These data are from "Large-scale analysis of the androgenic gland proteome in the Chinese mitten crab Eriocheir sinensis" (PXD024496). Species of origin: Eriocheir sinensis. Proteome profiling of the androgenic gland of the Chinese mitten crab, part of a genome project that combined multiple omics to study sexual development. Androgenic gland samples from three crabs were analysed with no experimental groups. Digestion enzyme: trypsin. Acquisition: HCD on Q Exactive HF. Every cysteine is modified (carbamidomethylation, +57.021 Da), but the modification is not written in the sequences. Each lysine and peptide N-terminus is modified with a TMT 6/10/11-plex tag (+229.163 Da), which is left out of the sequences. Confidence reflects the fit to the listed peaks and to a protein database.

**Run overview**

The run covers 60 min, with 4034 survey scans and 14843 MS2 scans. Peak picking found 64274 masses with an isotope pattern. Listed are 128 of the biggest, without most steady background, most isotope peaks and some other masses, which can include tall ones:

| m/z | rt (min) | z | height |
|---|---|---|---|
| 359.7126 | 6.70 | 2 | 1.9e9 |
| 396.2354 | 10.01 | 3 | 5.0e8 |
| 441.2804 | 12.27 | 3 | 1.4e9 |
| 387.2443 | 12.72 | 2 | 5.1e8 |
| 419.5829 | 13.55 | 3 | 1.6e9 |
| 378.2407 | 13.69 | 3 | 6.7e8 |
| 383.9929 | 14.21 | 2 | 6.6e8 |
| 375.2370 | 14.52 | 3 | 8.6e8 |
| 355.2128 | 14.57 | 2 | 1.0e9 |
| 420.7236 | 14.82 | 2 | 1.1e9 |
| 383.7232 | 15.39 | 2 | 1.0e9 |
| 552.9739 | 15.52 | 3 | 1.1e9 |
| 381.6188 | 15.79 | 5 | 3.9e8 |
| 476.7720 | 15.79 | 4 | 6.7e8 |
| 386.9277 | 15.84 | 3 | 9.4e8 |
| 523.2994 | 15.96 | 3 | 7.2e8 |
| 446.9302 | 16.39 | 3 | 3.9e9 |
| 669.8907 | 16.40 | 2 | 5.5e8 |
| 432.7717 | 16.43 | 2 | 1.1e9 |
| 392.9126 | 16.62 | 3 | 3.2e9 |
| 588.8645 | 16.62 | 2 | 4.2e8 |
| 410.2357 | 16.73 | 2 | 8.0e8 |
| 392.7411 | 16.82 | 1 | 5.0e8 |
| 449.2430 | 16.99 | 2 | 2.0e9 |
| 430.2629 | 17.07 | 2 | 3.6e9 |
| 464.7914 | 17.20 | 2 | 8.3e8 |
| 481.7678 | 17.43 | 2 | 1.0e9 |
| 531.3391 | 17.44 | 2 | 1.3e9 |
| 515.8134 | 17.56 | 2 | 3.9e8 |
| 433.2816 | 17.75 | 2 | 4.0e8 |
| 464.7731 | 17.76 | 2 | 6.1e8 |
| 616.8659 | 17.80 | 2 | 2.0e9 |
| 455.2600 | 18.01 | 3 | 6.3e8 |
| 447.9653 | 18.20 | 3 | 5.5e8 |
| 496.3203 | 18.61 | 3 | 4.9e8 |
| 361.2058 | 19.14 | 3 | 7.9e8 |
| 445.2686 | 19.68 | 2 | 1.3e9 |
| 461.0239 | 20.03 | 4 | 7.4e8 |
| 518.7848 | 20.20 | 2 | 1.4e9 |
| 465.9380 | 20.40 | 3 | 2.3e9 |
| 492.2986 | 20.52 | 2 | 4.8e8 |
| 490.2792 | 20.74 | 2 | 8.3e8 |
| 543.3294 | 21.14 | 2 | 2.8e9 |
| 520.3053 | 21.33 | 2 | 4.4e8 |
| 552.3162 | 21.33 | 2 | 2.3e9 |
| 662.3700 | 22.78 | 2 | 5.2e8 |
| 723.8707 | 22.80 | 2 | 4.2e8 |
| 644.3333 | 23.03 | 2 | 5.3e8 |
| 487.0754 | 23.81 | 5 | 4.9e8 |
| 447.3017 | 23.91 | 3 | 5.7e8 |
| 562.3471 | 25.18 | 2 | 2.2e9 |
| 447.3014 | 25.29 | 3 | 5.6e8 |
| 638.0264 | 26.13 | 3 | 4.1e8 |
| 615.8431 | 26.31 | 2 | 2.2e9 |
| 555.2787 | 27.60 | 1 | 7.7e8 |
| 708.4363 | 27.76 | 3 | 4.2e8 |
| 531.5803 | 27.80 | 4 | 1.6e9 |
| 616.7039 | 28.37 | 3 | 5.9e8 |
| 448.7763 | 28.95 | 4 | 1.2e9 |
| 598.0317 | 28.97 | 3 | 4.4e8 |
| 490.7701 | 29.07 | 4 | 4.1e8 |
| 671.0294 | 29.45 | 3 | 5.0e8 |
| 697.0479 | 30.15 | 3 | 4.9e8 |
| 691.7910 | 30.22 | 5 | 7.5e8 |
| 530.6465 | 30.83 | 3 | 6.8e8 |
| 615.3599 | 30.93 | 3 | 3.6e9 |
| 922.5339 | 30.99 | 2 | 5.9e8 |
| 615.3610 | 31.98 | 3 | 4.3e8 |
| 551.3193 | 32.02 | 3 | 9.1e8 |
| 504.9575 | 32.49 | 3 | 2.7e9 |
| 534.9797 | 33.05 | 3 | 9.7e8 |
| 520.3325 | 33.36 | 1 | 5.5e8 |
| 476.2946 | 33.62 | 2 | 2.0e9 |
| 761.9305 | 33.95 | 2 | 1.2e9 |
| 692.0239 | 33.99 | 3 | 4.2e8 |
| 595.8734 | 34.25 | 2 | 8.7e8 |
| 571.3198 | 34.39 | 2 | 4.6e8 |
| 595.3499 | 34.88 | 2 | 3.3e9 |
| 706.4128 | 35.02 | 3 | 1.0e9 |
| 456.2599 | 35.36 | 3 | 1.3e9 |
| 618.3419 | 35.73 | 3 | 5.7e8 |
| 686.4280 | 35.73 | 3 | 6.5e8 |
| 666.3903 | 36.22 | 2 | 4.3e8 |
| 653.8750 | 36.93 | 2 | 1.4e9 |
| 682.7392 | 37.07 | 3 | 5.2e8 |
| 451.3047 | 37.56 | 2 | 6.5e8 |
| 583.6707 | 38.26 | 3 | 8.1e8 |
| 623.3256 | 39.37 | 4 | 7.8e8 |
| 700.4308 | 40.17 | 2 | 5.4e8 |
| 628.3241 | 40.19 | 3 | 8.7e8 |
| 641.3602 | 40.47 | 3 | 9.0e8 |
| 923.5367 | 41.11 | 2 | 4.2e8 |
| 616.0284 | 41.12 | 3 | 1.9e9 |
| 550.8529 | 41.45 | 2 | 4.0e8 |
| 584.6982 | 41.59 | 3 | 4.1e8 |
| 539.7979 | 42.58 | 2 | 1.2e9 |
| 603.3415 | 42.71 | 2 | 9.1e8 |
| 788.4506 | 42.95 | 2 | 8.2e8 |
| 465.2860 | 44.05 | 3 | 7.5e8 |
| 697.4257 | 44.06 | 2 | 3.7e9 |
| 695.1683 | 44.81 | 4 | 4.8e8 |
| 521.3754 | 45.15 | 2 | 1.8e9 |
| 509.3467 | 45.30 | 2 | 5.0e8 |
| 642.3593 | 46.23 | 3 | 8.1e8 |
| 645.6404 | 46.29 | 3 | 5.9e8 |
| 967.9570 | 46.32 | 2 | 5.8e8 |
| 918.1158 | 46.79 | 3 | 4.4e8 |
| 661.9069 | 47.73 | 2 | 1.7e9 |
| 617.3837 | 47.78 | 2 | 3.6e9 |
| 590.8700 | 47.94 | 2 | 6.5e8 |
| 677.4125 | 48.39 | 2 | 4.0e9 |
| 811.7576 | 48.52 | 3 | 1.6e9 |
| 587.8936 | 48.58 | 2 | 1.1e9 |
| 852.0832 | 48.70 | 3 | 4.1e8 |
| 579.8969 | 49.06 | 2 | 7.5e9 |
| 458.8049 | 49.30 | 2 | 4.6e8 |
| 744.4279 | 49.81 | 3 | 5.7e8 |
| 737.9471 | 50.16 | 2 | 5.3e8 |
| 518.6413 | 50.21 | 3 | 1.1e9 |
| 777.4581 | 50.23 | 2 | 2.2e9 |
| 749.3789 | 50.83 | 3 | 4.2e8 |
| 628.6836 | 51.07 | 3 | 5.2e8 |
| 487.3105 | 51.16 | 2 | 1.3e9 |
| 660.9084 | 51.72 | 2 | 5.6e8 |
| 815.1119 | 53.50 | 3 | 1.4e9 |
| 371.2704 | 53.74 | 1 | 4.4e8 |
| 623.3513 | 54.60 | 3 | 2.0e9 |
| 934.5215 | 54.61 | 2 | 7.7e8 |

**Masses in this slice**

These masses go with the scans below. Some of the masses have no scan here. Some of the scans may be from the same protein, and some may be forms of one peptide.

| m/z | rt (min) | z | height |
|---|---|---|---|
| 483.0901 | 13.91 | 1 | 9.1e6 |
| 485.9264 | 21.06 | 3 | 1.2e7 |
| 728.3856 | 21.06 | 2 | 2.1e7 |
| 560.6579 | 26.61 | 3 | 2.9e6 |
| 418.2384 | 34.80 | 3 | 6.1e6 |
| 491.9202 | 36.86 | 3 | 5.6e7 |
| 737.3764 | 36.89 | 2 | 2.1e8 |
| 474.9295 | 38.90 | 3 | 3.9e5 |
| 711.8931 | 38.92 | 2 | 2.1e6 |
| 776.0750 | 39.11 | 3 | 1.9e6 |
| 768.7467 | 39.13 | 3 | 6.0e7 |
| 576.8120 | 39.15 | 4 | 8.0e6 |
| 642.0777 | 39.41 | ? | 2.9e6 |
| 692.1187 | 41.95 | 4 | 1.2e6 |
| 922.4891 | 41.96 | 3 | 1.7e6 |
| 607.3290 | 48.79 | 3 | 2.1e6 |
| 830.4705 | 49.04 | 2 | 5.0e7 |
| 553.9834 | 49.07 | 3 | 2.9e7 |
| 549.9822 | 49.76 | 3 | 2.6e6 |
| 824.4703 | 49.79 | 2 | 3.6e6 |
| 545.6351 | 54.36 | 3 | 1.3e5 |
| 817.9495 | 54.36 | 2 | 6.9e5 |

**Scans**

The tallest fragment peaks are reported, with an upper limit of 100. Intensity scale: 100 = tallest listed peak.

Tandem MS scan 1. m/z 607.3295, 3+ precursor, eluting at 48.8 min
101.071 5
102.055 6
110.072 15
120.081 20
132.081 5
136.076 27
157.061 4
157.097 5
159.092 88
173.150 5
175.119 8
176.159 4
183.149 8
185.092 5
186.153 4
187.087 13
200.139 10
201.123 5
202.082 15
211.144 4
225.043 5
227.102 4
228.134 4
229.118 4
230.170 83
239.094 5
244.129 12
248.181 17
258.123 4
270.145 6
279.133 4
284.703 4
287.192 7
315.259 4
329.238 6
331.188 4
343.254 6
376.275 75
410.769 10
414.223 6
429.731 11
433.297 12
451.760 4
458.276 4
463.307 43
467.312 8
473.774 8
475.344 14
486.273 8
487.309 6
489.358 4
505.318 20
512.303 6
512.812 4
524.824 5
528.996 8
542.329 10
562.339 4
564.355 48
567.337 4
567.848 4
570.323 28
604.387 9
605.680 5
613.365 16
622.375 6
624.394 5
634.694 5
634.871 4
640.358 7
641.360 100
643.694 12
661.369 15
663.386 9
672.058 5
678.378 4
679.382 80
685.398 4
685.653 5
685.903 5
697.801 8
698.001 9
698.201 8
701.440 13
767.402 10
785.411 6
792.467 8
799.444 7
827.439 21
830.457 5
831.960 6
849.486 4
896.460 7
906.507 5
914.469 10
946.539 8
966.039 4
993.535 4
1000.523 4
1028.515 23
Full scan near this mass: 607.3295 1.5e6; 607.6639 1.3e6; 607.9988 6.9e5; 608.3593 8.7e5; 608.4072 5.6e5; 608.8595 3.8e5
Proposed peptides:
1. GPWAWSNIDTSK [99%]
Ion assignments: 376.28 = y1, 463.31 = y2, 564.36 = y3, 679.38 = y4, 792.47 = y5, 906.51 = y6, 993.54 = y7, 767.40 = y11^2, 287.19 = b1, 570.32 = b3, 641.36 = b4, 827.44 = b5, 914.47 = b6, 1028.52 = b7, 661.37 = y4-18, 331.19 = y4-18^2, 896.46 = b6-18, 542.33 = a3, 613.37 = a4, 799.44 = a5, 1000.52 = a7, 200.14 = int(NI-28), 201.12 = int(ID-28), 202.08 = int(SN), 228.13 = int(NI), 229.12 = int(ID), 258.12 = int(WA), 159.09 = imm(W), 230.17 = intact tag

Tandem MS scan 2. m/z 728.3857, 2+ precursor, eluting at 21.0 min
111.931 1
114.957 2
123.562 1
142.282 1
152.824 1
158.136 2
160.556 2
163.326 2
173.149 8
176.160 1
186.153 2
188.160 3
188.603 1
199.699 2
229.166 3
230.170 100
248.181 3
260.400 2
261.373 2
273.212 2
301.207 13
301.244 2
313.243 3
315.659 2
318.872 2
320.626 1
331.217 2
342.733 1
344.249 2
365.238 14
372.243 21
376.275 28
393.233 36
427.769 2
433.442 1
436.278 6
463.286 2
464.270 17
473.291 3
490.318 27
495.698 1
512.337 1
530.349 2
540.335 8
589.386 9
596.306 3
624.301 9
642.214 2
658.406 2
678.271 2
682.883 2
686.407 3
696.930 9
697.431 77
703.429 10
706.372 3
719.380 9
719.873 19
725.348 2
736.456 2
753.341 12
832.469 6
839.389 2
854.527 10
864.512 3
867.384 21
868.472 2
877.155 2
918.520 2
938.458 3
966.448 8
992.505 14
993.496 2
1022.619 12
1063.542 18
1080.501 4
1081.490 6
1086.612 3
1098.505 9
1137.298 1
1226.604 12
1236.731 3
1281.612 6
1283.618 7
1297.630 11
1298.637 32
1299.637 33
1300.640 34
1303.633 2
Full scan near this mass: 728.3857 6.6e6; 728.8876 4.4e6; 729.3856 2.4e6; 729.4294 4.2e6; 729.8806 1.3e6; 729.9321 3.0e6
Proposed peptides:
1. YACENVNK [99%]
Ion assignments: 376.28 = y1, 490.32 = y2, 589.39 = y3, 703.43 = y4, 832.47 = y5, 992.51 = y6, 1063.54 = y7, 393.23 = b1, 464.27 = b2, 624.30 = b3, 753.34 = b4, 867.38 = b5, 966.45 = b6, 1080.50 = b7, 473.29 = y2-17, 686.41 = y4-17, 365.24 = a1, 436.28 = a2, 596.31 = a3, 725.35 = a4, 839.39 = a5, 938.46 = a6, 719.38 = prec-18^2, 719.87 = prec-17^2, 230.17 = intact tag

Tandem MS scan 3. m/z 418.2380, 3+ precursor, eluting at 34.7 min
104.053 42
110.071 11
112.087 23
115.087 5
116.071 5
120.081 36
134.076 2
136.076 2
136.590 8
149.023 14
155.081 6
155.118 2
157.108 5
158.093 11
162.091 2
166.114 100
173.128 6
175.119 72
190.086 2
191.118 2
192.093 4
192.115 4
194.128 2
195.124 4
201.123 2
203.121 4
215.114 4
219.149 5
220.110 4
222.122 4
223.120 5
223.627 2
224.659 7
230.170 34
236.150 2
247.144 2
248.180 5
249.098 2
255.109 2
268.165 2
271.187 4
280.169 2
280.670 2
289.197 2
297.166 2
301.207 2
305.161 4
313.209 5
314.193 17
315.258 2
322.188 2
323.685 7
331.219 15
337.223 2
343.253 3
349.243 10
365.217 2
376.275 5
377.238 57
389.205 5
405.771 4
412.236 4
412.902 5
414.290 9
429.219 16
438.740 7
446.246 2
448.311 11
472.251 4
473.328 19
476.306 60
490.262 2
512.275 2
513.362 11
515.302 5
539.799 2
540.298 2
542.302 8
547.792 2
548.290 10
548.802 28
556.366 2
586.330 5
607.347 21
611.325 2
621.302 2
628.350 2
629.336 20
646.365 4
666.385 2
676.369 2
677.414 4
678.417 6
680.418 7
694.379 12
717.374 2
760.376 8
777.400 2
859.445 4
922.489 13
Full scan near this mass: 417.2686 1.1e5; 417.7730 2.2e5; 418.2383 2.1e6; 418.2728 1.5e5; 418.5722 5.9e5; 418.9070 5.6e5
Proposed peptides:
1. FGYPLDRR [90%]
Ion assignments: 175.12 = y1, 331.22 = y2, 166.11 = y2^2, 446.25 = y3, 223.63 = y3^2, 280.17 = y4^2, 438.74 = y7^2, 377.24 = b1, 694.38 = b4, 922.49 = b6, 539.80 = b7^2, 157.11 = y1-18, 158.09 = y1-17, 313.21 = y2-18, 314.19 = y2-17, 429.22 = y3-17, 215.11 = y3-17^2, 542.30 = y4-17, 859.45 = y7-17, 676.37 = b4-18, 349.24 = a1, 666.39 = a4, 412.24 = prec-18^3, 112.09 = imm(R-17), 120.08 = imm(F), 136.08 = imm(Y), 230.17 = intact tag, 540.30 = b7^2+i

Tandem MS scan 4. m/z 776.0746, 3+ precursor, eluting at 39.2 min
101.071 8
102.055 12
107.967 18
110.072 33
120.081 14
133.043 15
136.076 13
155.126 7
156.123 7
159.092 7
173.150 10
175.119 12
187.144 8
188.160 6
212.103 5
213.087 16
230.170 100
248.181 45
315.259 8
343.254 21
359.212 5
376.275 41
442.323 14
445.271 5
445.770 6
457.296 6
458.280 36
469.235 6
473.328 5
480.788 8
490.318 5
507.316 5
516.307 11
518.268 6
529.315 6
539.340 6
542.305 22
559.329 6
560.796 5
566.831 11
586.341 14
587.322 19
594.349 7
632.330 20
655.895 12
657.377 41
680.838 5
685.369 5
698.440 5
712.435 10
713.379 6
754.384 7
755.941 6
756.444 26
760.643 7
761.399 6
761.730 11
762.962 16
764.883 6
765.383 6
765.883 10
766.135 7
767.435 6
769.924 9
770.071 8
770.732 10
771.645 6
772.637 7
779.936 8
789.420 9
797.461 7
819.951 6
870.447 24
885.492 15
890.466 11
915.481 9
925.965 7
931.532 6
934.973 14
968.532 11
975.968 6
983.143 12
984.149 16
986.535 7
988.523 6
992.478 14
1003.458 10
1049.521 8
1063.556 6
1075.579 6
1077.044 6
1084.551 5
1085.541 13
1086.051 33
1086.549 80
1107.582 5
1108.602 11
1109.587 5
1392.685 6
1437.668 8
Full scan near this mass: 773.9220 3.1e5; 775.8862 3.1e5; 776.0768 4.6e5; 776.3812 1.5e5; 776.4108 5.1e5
Proposed peptides: unassigned

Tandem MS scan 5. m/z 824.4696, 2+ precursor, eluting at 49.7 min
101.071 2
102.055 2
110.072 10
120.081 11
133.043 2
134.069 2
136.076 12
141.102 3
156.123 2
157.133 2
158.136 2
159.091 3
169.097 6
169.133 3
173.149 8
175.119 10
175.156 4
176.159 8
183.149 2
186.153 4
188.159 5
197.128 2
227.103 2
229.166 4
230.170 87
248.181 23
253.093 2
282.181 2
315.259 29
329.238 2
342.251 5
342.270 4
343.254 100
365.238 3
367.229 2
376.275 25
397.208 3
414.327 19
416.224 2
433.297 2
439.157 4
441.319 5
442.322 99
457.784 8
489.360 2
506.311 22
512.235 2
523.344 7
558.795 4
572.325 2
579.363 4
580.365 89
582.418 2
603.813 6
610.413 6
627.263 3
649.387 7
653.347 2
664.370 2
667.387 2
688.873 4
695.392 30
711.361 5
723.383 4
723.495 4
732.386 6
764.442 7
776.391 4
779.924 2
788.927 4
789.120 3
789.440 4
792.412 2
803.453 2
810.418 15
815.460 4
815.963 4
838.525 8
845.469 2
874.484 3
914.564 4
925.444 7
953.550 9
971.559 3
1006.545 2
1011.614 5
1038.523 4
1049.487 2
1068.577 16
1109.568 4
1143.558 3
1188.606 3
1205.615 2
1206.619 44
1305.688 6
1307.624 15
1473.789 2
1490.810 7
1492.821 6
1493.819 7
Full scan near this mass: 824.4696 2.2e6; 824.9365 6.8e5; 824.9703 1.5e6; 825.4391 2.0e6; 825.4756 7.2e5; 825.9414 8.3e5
Proposed peptides:
1. LVPALDDN(+0.98)GFK [99%]
Ion assignments: 376.28 = y1, 523.34 = y2, 580.37 = y3, 695.39 = y4, 810.42 = y5, 925.44 = y6, 1038.52 = y7, 1109.57 = y8, 1206.62 = y9, 603.81 = y9^2, 1305.69 = y10, 653.35 = y10^2, 343.25 = b1, 442.32 = b2, 610.41 = b4, 723.50 = b5, 838.53 = b6, 953.55 = b7, 1068.58 = b8, 792.41 = y5-18, 1188.61 = y9-18, 315.26 = a1, 414.33 = a2, 582.42 = a4, 815.46 = prec-18^2, 815.96 = prec-17^2, 141.10 = int(PA-28), 169.10 = int(PA), 169.13 = int(VP-28), 197.13 = int(VP), 282.18 = int(PAL), 397.21 = int(PALD), 512.24 = int(PALDD), 627.26 = int(PALDDN(+0.98)), 120.08 = imm(F), 230.17 = intact tag

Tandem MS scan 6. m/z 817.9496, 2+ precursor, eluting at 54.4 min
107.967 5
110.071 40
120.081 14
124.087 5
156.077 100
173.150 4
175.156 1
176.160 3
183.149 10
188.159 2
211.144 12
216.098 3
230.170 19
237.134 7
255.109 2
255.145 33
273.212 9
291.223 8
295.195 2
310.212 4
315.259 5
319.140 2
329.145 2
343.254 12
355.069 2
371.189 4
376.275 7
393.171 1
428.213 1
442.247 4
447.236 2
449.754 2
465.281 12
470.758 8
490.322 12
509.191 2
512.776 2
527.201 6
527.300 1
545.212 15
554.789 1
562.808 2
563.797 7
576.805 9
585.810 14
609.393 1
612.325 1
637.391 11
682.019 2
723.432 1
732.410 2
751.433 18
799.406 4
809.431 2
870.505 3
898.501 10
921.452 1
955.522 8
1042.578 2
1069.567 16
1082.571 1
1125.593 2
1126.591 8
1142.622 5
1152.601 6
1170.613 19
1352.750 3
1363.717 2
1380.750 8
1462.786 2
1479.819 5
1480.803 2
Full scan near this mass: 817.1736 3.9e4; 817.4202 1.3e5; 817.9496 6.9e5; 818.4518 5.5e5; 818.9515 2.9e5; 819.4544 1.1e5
Proposed peptides:
1. LFFNFGNTPIVH [99%]
Ion assignments: 156.08 = y1, 255.15 = y2, 465.28 = y4, 343.25 = b1, 490.32 = b2, 637.39 = b3, 751.43 = b4, 898.50 = b5, 955.52 = b6, 1069.57 = b7, 1170.61 = b8, 1380.75 = b10, 1479.82 = b11, 237.13 = y2-18, 1152.60 = b8-18, 1363.72 = b10-17, 1462.79 = b11-17, 315.26 = a1, 609.39 = a3, 870.51 = a5, 1142.62 = a8, 1352.75 = a10, 809.43 = prec-17^2, 183.15 = int(PI-28), 211.14 = int(PI), 216.10 = int(NT), 310.21 = int(PIV), 319.14 = int(NFG), 110.07 = imm(H), 120.08 = imm(F), 230.17 = intact tag

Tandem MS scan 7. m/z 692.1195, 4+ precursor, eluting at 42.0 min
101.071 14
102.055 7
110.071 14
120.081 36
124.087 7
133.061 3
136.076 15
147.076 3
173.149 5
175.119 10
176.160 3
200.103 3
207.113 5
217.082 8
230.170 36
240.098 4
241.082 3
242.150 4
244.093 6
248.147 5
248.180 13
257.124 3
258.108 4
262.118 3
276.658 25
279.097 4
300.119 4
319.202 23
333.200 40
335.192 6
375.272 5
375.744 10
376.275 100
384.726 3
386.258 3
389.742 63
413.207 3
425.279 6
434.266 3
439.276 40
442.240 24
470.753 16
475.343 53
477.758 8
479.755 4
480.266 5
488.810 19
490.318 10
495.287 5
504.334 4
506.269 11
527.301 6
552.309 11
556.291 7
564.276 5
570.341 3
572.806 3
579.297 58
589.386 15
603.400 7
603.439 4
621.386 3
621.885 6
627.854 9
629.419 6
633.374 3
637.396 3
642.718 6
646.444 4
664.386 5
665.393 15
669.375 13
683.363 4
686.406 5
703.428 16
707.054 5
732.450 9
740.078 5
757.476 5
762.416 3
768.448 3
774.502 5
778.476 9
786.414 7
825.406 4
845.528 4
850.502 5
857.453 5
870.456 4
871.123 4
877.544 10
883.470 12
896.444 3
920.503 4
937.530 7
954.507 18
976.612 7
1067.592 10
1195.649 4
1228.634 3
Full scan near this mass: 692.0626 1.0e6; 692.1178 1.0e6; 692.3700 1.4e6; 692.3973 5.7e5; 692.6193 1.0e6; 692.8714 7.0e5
Proposed peptides:
1. GAHGIIVVYDTTDQESFNNVK [99%]
Ion assignments: 376.28 = y1, 475.34 = y2, 589.39 = y3, 703.43 = y4, 850.50 = y5, 937.53 = y6, 495.29 = b3, 248.15 = b3^2, 552.31 = b4, 276.66 = b4^2, 665.39 = b5, 333.20 = b5^2, 778.48 = b6, 389.74 = b6^2, 877.54 = b7, 439.28 = b7^2, 976.61 = b8, 488.81 = b8^2, 570.34 = b9^2, 627.85 = b10^2, 786.41 = b13^2, 686.41 = y4-17, 920.50 = y6-17, 669.38 = b11-18^2, 637.40 = a5, 217.08 = int(DT), 240.10 = int(QE-18), 244.09 = int(DQ), 258.11 = int(QE), 262.12 = int(FN), 279.10 = int(YD), 101.07 = imm(Q), 102.06 = imm(E), 110.07 = imm(H), 120.08 = imm(F), 136.08 = imm(Y), 230.17 = intact tag

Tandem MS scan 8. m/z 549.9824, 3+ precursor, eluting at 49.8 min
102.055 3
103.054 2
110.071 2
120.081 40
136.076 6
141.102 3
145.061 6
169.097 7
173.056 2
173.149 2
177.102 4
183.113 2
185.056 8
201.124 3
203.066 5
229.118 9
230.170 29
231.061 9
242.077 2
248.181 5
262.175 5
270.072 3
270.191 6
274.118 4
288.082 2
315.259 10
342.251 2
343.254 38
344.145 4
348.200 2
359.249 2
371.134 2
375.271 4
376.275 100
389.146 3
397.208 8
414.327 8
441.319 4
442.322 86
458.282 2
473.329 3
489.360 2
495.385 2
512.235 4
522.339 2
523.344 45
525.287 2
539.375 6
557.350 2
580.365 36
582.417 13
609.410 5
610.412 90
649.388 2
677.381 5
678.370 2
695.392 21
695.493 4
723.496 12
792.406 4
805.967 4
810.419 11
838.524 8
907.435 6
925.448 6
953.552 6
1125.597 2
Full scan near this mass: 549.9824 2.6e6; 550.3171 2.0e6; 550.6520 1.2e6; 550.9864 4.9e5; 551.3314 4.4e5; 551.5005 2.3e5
The same neutral mass as scan 5, in a different charge state and at about the same time. The peaks in common include scan 5's b6, b7, y1, y2, y3, y4, y5 and y6.
Proposed peptides:
1. LVPALDDN(+0.98)GFK [99%]
Ion assignments: 376.28 = y1, 523.34 = y2, 262.18 = y2^2, 580.37 = y3, 695.39 = y4, 348.20 = y4^2, 810.42 = y5, 925.45 = y6, 343.25 = b1, 442.32 = b2, 539.38 = b3, 610.41 = b4, 723.50 = b5, 838.52 = b6, 953.55 = b7, 1125.60 = b9, 359.25 = y1-17, 677.38 = y4-18, 678.37 = y4-17, 792.41 = y5-18, 907.44 = y6-18, 315.26 = a1, 414.33 = a2, 582.42 = a4, 141.10 = int(PA-28), 145.06 = int(N(+0.98)G-28), 169.10 = int(PA), 173.06 = int(N(+0.98)G), 201.12 = int(LD-28), 203.07 = int(DD-28), 229.12 = int(LD), 231.06 = int(DD), 288.08 = int(DN(+0.98)G), 344.15 = int(LDD), 397.21 = int(PALD), 512.24 = int(PALDD), 120.08 = imm(F), 230.17 = intact tag

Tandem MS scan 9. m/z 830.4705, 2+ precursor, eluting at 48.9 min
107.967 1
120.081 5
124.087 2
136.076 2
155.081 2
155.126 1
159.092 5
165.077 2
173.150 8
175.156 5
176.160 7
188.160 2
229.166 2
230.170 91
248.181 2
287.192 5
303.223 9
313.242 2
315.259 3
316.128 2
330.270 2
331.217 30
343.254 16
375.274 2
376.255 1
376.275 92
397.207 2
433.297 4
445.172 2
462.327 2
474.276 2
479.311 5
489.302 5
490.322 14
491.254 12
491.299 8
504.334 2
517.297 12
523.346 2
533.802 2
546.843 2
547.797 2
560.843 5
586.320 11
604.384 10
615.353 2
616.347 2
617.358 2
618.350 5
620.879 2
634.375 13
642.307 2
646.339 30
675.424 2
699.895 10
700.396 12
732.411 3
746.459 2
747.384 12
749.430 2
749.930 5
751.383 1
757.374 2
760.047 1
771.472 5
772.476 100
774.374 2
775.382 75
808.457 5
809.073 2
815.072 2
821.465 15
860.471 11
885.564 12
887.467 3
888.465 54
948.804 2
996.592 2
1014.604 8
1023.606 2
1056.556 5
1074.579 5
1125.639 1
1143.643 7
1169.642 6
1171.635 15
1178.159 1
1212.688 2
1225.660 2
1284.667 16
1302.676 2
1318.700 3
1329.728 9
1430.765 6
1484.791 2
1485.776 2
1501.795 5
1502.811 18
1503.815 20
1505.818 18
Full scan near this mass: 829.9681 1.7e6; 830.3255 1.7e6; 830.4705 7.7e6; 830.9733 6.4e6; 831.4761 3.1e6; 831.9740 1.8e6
Proposed peptides:
1. TWEEIPALDK [99%]
Ion assignments: 376.28 = y1, 491.30 = y2, 604.38 = y3, 675.42 = y4, 772.48 = y5, 885.56 = y6, 1014.60 = y7, 1143.64 = y8, 1329.73 = y9, 331.22 = b1, 517.30 = b2, 646.34 = b3, 775.38 = b4, 888.47 = b5, 1056.56 = b7, 1169.64 = b8, 1284.67 = b9, 474.28 = y2-17, 996.59 = y7-18, 1125.64 = y8-18, 757.37 = b4-18, 303.22 = a1, 489.30 = a2, 618.35 = a3, 747.38 = a4, 860.47 = a5, 821.47 = prec-18^2, 316.13 = int(WE), 397.21 = int(PALD), 445.17 = int(WEE), 159.09 = imm(W), 230.17 = intact tag

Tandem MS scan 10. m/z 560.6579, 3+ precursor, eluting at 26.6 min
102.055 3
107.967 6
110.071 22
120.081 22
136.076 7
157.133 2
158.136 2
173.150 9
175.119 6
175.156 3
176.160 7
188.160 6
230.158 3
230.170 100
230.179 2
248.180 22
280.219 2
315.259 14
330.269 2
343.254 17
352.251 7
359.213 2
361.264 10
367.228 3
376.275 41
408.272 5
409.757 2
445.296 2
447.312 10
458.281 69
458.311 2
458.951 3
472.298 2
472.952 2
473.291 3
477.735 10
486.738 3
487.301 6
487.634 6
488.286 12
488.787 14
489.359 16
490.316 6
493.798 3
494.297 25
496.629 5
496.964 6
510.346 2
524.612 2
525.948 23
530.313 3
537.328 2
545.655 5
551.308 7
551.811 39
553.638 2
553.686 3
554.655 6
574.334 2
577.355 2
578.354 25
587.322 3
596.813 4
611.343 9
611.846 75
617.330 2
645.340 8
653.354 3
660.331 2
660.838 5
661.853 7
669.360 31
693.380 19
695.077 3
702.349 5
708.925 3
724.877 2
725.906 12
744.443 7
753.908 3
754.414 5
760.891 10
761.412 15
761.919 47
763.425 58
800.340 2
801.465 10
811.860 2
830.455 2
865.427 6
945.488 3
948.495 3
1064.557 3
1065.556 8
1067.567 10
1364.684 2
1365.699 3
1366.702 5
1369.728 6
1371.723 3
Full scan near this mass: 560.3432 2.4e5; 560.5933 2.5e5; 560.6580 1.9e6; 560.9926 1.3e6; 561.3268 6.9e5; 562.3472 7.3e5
Proposed peptides:
1. LN(+0.98)KGDDMAK [99%]
Ion assignments: 376.28 = y1, 447.31 = y2, 578.35 = y3, 693.38 = y4, 865.43 = y6, 611.85 = y7^2, 669.36 = y8^2, 343.25 = b1, 458.28 = b2, 408.27 = b3^2, 494.30 = b5^2, 551.81 = b6^2, 617.33 = b7^2, 315.26 = a1, 554.66 = prec-18^3, 530.31 = int(N(+0.98)KG), 645.34 = int(N(+0.98)KGD), 230.17 = intact tag

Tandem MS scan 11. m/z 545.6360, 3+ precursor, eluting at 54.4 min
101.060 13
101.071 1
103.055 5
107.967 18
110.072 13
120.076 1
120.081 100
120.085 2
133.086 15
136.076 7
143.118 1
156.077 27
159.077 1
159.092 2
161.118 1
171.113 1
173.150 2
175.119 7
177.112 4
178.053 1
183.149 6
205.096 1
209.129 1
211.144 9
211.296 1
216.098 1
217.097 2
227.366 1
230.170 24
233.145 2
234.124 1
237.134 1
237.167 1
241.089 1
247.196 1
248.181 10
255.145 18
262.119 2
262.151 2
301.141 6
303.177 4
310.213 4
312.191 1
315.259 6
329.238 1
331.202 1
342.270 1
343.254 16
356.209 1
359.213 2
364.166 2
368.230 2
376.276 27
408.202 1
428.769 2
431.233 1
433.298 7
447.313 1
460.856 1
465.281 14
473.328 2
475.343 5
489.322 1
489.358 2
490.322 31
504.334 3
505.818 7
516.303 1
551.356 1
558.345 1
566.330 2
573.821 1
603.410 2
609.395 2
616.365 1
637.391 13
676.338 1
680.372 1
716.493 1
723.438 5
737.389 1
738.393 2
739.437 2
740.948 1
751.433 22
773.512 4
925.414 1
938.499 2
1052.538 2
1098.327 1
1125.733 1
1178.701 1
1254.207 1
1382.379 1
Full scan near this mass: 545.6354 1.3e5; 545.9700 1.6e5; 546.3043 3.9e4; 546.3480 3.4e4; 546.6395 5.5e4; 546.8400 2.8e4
The same neutral mass as scan 6, in a different charge state and at about the same time. Recurring here: scan 6's b1, b2, b3, b4, y1, y2 and y4.
Proposed peptides:
1. LFFNFGNTPIVH [99%]
Ion assignments: 156.08 = y1, 255.15 = y2, 368.23 = y3, 465.28 = y4, 233.15 = y4^2, 566.33 = y5, 680.37 = y6, 737.39 = y7, 343.25 = b1, 490.32 = b2, 637.39 = b3, 751.43 = b4, 237.13 = y2-18, 938.50 = b6-17, 1052.54 = b7-17, 315.26 = a1, 609.40 = a3, 723.44 = a4, 183.15 = int(PI-28), 205.10 = int(FG), 211.14 = int(PI), 216.10 = int(NT), 234.12 = int(FN-28), 262.12 = int(FN), 310.21 = int(PIV), 312.19 = int(TPI), 110.07 = imm(H), 120.08 = imm(F), 230.17 = intact tag

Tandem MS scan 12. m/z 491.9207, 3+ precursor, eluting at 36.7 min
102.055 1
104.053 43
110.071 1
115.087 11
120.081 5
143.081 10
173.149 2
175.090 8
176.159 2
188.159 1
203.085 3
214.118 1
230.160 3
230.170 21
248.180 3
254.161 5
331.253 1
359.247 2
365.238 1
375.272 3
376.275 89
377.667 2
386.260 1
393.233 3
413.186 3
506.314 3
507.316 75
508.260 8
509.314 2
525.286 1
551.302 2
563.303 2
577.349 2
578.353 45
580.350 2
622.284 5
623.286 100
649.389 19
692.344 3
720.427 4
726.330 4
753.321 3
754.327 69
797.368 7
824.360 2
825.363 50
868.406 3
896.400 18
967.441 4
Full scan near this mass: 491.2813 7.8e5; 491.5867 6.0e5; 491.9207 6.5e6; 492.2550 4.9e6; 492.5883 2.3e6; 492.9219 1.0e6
Proposed peptides:
1. YDDMAAAMK [99%]
Ion assignments: 376.28 = y1, 507.32 = y2, 254.16 = y2^2, 578.35 = y3, 649.39 = y4, 720.43 = y5, 393.23 = b1, 508.26 = b2, 623.29 = b3, 754.33 = b4, 825.36 = b5, 896.40 = b6, 967.44 = b7, 359.25 = y1-17, 365.24 = a1, 726.33 = a4, 797.37 = a5, 868.41 = a6, 115.09 = int(AA-28), 143.08 = int(AA), 175.09 = int(MA-28), 203.09 = int(MA), 214.12 = int(AAA), 104.05 = imm(M), 230.17 = intact tag

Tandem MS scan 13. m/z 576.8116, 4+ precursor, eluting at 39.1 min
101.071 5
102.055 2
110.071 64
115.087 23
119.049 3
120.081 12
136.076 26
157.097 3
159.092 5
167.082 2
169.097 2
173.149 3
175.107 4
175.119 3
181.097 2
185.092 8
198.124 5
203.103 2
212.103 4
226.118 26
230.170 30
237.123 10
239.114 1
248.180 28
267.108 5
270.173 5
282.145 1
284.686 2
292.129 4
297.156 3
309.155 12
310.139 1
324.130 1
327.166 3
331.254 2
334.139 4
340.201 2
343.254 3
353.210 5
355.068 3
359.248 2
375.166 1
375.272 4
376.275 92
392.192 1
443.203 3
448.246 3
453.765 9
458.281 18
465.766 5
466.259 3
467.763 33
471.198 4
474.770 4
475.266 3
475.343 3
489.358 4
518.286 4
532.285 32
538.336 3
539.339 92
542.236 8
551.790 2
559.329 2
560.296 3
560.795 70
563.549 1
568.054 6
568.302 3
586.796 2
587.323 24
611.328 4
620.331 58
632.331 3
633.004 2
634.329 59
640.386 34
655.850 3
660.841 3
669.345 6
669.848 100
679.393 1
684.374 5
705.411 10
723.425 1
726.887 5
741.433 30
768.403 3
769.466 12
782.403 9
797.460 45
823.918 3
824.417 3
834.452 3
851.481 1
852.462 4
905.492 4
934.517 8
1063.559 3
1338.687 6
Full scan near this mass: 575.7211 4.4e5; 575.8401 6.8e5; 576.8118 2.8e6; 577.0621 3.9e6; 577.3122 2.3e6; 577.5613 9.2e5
Proposed peptides:
1. LDEPLHEGFAPQTTYK [99%]
Ion assignments: 376.28 = y1, 539.34 = y2, 270.17 = y2^2, 640.39 = y3, 741.43 = y4, 343.25 = b1, 458.28 = b2, 587.32 = b3, 684.37 = b4, 797.46 = b5, 934.52 = b6, 467.76 = b6^2, 1063.56 = b7, 532.29 = b7^2, 560.80 = b8^2, 634.33 = b9^2, 1338.69 = b10, 669.85 = b10^2, 782.40 = b12^2, 359.25 = y1-17, 723.43 = y4-18, 851.48 = y5-18, 852.46 = y5-17, 474.77 = y6-18^2, 475.27 = y6-17^2, 551.79 = b8-18^2, 660.84 = b10-18^2, 823.92 = b13-18^2, 824.42 = b13-17^2, 559.33 = a3, 769.47 = a5, 169.10 = int(AP), 175.11 = int(TT-28), 185.09 = int(TT-18), 198.12 = int(PQ-28), 203.10 = int(TT), 226.12 = int(PQ), 239.11 = int(HE-28), 267.11 = int(HE), 297.16 = int(APQ), 309.16 = int(PQT-18), 324.13 = int(HEG), 327.17 = int(PQT), 334.14 = int(EGF), 471.20 = int(HEGF), 101.07 = imm(Q), 102.06 = imm(E), 110.07 = imm(H), 120.08 = imm(F), 136.08 = imm(Y), 230.17 = intact tag

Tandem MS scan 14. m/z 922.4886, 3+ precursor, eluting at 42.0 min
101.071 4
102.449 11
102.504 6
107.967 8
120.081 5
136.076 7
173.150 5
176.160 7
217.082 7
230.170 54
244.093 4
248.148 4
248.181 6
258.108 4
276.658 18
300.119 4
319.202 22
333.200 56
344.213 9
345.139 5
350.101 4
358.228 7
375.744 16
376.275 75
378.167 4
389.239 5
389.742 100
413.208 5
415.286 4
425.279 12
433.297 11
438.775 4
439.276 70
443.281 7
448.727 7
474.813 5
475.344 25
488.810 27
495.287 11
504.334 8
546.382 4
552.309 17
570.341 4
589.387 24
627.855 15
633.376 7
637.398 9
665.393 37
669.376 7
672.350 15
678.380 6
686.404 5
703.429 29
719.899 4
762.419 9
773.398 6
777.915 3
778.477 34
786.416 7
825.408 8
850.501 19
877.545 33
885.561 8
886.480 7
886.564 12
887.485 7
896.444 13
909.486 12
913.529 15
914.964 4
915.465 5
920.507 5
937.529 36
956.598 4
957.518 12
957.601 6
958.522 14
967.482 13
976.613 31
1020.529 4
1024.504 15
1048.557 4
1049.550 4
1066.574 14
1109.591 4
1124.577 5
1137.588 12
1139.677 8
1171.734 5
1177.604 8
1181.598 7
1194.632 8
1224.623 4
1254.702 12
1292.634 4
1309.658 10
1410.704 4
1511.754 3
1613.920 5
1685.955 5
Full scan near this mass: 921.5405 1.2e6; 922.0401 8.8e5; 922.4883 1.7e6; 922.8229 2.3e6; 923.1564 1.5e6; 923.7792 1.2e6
Same neutral mass as scan 7, in a different charge state and at about the same time. Shared peaks include that scan's b10^2, b13^2, y1, y2, y3, y4, y5 and y6.
Proposed peptides:
1. GAHGIIVVYDTTDQESFNNVK [99%]
Ion assignments: 376.28 = y1, 475.34 = y2, 589.39 = y3, 703.43 = y4, 850.50 = y5, 937.53 = y6, 1066.57 = y7, 1194.63 = y8, 1309.66 = y9, 1410.70 = y10, 1511.75 = y11, 358.23 = b2, 495.29 = b3, 248.15 = b3^2, 552.31 = b4, 276.66 = b4^2, 665.39 = b5, 333.20 = b5^2, 778.48 = b6, 389.74 = b6^2, 877.55 = b7, 439.28 = b7^2, 976.61 = b8, 488.81 = b8^2, 1139.68 = b9, 570.34 = b9^2, 1254.70 = b10, 627.86 = b10^2, 678.38 = b11^2, 786.42 = b13^2, 914.96 = b15^2, 686.40 = y4-17, 920.51 = y6-17, 1048.56 = y7-18, 1049.55 = y7-17, 1177.60 = y8-17, 1292.63 = y9-17, 669.38 = b11-18^2, 719.90 = b12-18^2, 637.40 = a5, 217.08 = int(DT), 244.09 = int(DQ), 258.11 = int(QE), 345.14 = int(TDQ), 378.17 = int(VYD), 101.07 = imm(Q), 120.08 = imm(F), 136.08 = imm(Y), 230.17 = intact tag, 915.47 = b15^2+i

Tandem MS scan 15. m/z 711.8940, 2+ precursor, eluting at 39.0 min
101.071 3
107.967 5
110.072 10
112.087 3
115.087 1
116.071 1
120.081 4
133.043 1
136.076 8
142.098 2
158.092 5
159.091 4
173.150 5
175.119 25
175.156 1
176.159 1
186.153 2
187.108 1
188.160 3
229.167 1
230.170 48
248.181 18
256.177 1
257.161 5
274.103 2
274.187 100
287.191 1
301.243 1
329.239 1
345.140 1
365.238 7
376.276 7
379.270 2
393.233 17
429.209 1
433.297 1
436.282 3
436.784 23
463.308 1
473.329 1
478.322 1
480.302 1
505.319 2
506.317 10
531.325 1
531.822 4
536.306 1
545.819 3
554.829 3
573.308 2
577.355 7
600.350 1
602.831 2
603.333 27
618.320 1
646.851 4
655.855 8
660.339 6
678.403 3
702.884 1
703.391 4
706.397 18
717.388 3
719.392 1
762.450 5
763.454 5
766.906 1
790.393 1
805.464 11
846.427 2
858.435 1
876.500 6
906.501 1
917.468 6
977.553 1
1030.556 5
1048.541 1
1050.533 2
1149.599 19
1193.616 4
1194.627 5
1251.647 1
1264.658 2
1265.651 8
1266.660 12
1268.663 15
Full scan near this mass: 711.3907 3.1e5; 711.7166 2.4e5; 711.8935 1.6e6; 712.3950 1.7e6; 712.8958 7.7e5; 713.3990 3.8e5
Proposed peptides:
1. YLAEVATGDVR [99%]
Ion assignments: 175.12 = y1, 274.19 = y2, 618.32 = y6, 717.39 = y7, 846.43 = y8, 917.47 = y9, 1030.56 = y10, 393.23 = b1, 506.32 = b2, 577.36 = b3, 706.40 = b4, 805.46 = b5, 876.50 = b6, 977.55 = b7, 1149.60 = b9, 158.09 = y1-17, 256.18 = y2-18, 257.16 = y2-17, 429.21 = y4-17, 365.24 = a1, 478.32 = a2, 678.40 = a4, 702.88 = prec-18^2, 274.10 = int(TGD), 345.14 = int(ATGD), 112.09 = imm(R-17), 136.08 = imm(Y), 230.17 = intact tag

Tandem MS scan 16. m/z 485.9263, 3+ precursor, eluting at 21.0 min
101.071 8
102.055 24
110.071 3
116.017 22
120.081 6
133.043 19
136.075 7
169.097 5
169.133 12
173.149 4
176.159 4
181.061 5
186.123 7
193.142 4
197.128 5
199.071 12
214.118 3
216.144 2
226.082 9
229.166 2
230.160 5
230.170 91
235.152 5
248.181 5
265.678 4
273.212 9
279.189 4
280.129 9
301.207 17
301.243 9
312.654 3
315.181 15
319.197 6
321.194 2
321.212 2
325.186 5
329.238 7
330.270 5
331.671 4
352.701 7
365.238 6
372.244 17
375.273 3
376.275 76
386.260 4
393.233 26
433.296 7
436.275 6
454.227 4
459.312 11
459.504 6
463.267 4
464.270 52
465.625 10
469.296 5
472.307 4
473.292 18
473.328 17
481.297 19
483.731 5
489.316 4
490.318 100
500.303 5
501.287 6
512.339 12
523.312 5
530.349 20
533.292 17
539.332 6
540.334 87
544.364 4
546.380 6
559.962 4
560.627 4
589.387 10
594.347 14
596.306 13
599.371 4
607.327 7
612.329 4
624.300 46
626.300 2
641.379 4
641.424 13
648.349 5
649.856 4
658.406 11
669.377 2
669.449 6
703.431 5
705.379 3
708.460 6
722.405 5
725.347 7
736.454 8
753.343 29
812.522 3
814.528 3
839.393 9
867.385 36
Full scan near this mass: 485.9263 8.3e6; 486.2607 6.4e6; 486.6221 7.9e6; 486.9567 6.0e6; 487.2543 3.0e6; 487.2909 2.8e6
Same neutral mass as scan 2, in a different charge state and at about the same time. Shared peaks include scan 2's b2, b3, b4, b5, y1, y2, y3 and y4.
Proposed peptides:
1. YACENVNK [99%]
Ion assignments: 376.28 = y1, 490.32 = y2, 589.39 = y3, 703.43 = y4, 393.23 = b1, 464.27 = b2, 624.30 = b3, 753.34 = b4, 867.39 = b5, 472.31 = y2-18, 473.29 = y2-17, 365.24 = a1, 436.28 = a2, 596.31 = a3, 725.35 = a4, 839.39 = a5, 102.06 = imm(E), 133.04 = imm(C(cam)), 136.08 = imm(Y), 230.17 = intact tag

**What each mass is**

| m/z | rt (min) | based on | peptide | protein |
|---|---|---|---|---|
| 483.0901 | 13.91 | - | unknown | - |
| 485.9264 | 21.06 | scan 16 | YACENVNK | Rab-1 (L7RUN6) |
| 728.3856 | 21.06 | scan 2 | YACENVNK | Rab-1 (L7RUN6) |
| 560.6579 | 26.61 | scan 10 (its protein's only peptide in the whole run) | LN(+0.98)KGDDMAK | FAMeT (rests on one peptide) |
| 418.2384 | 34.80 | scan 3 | FGYPLDRR | Cryptocyanin (A0A0A6ZD98) |
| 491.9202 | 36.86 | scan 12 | YDDMAAAMK | 14-3-3 protein zeta (K7P5U0) |
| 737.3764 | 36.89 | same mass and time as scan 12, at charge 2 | YDDMAAAMK | 14-3-3 protein zeta (K7P5U0) |
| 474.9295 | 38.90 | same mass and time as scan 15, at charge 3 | YLAEVATGDVR | 14-3-3 protein zeta (K7P5U0) |
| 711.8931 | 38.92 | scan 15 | YLAEVATGDVR | 14-3-3 protein zeta (K7P5U0) |
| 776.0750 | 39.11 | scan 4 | unknown | - |
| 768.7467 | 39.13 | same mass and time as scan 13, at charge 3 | LDEPLHEGFAPQTTYK | Cryptocyanin (A0A0A6ZD98) |
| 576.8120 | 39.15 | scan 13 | LDEPLHEGFAPQTTYK | Cryptocyanin (A0A0A6ZD98) |
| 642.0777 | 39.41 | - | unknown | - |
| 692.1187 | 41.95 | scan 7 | GAHGIIVVYDTTDQESFNNVK | Rab-1 (L7RUN6) |
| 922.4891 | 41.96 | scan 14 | GAHGIIVVYDTTDQESFNNVK | Rab-1 (L7RUN6) |
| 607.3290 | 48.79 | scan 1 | GPWAWSNIDTSK | malE |
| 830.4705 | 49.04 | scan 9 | TWEEIPALDK | malE |
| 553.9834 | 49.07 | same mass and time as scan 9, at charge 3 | TWEEIPALDK | malE |
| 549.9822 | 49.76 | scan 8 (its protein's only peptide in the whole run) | LVPALDDN(+0.98)GFK | glutathione transferase (A0A976XHZ0) (rests on one peptide) |
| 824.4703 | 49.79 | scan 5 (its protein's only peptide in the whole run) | LVPALDDN(+0.98)GFK | glutathione transferase (A0A976XHZ0) (rests on one peptide) |
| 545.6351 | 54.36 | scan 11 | LFFNFGNTPIVH | protein-glutamine gamma-glutamyltransferase (J9PCH1) |
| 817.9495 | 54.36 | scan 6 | LFFNFGNTPIVH | protein-glutamine gamma-glutamyltransferase (J9PCH1) |

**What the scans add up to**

- Scans 1 and 9: 2 peptides of Maltose/maltodextrin-binding periplasmic protein (malE, P0AEX9, Escherichia coli). These scans cover residues 154-163 and 254-265 of its 396 residues.
- Scans 2, 7, 14 and 16: 2 peptides of Rab-1 (L7RUN6, Eriocheir sinensis). These scans cover residues 83-103 and 112-119 of its 204 residues.
- Scans 3 and 13: 2 peptides of Cryptocyanin (A0A0A6ZD98, Eriocheir sinensis). These scans cover residues 273-288 and 639-646 of its 678 residues.
- Scans 12 and 15: 2 peptides of 14-3-3 protein zeta (K7P5U0, Eriocheir sinensis). These scans cover residues 20-28 and 129-139 of its 247 residues.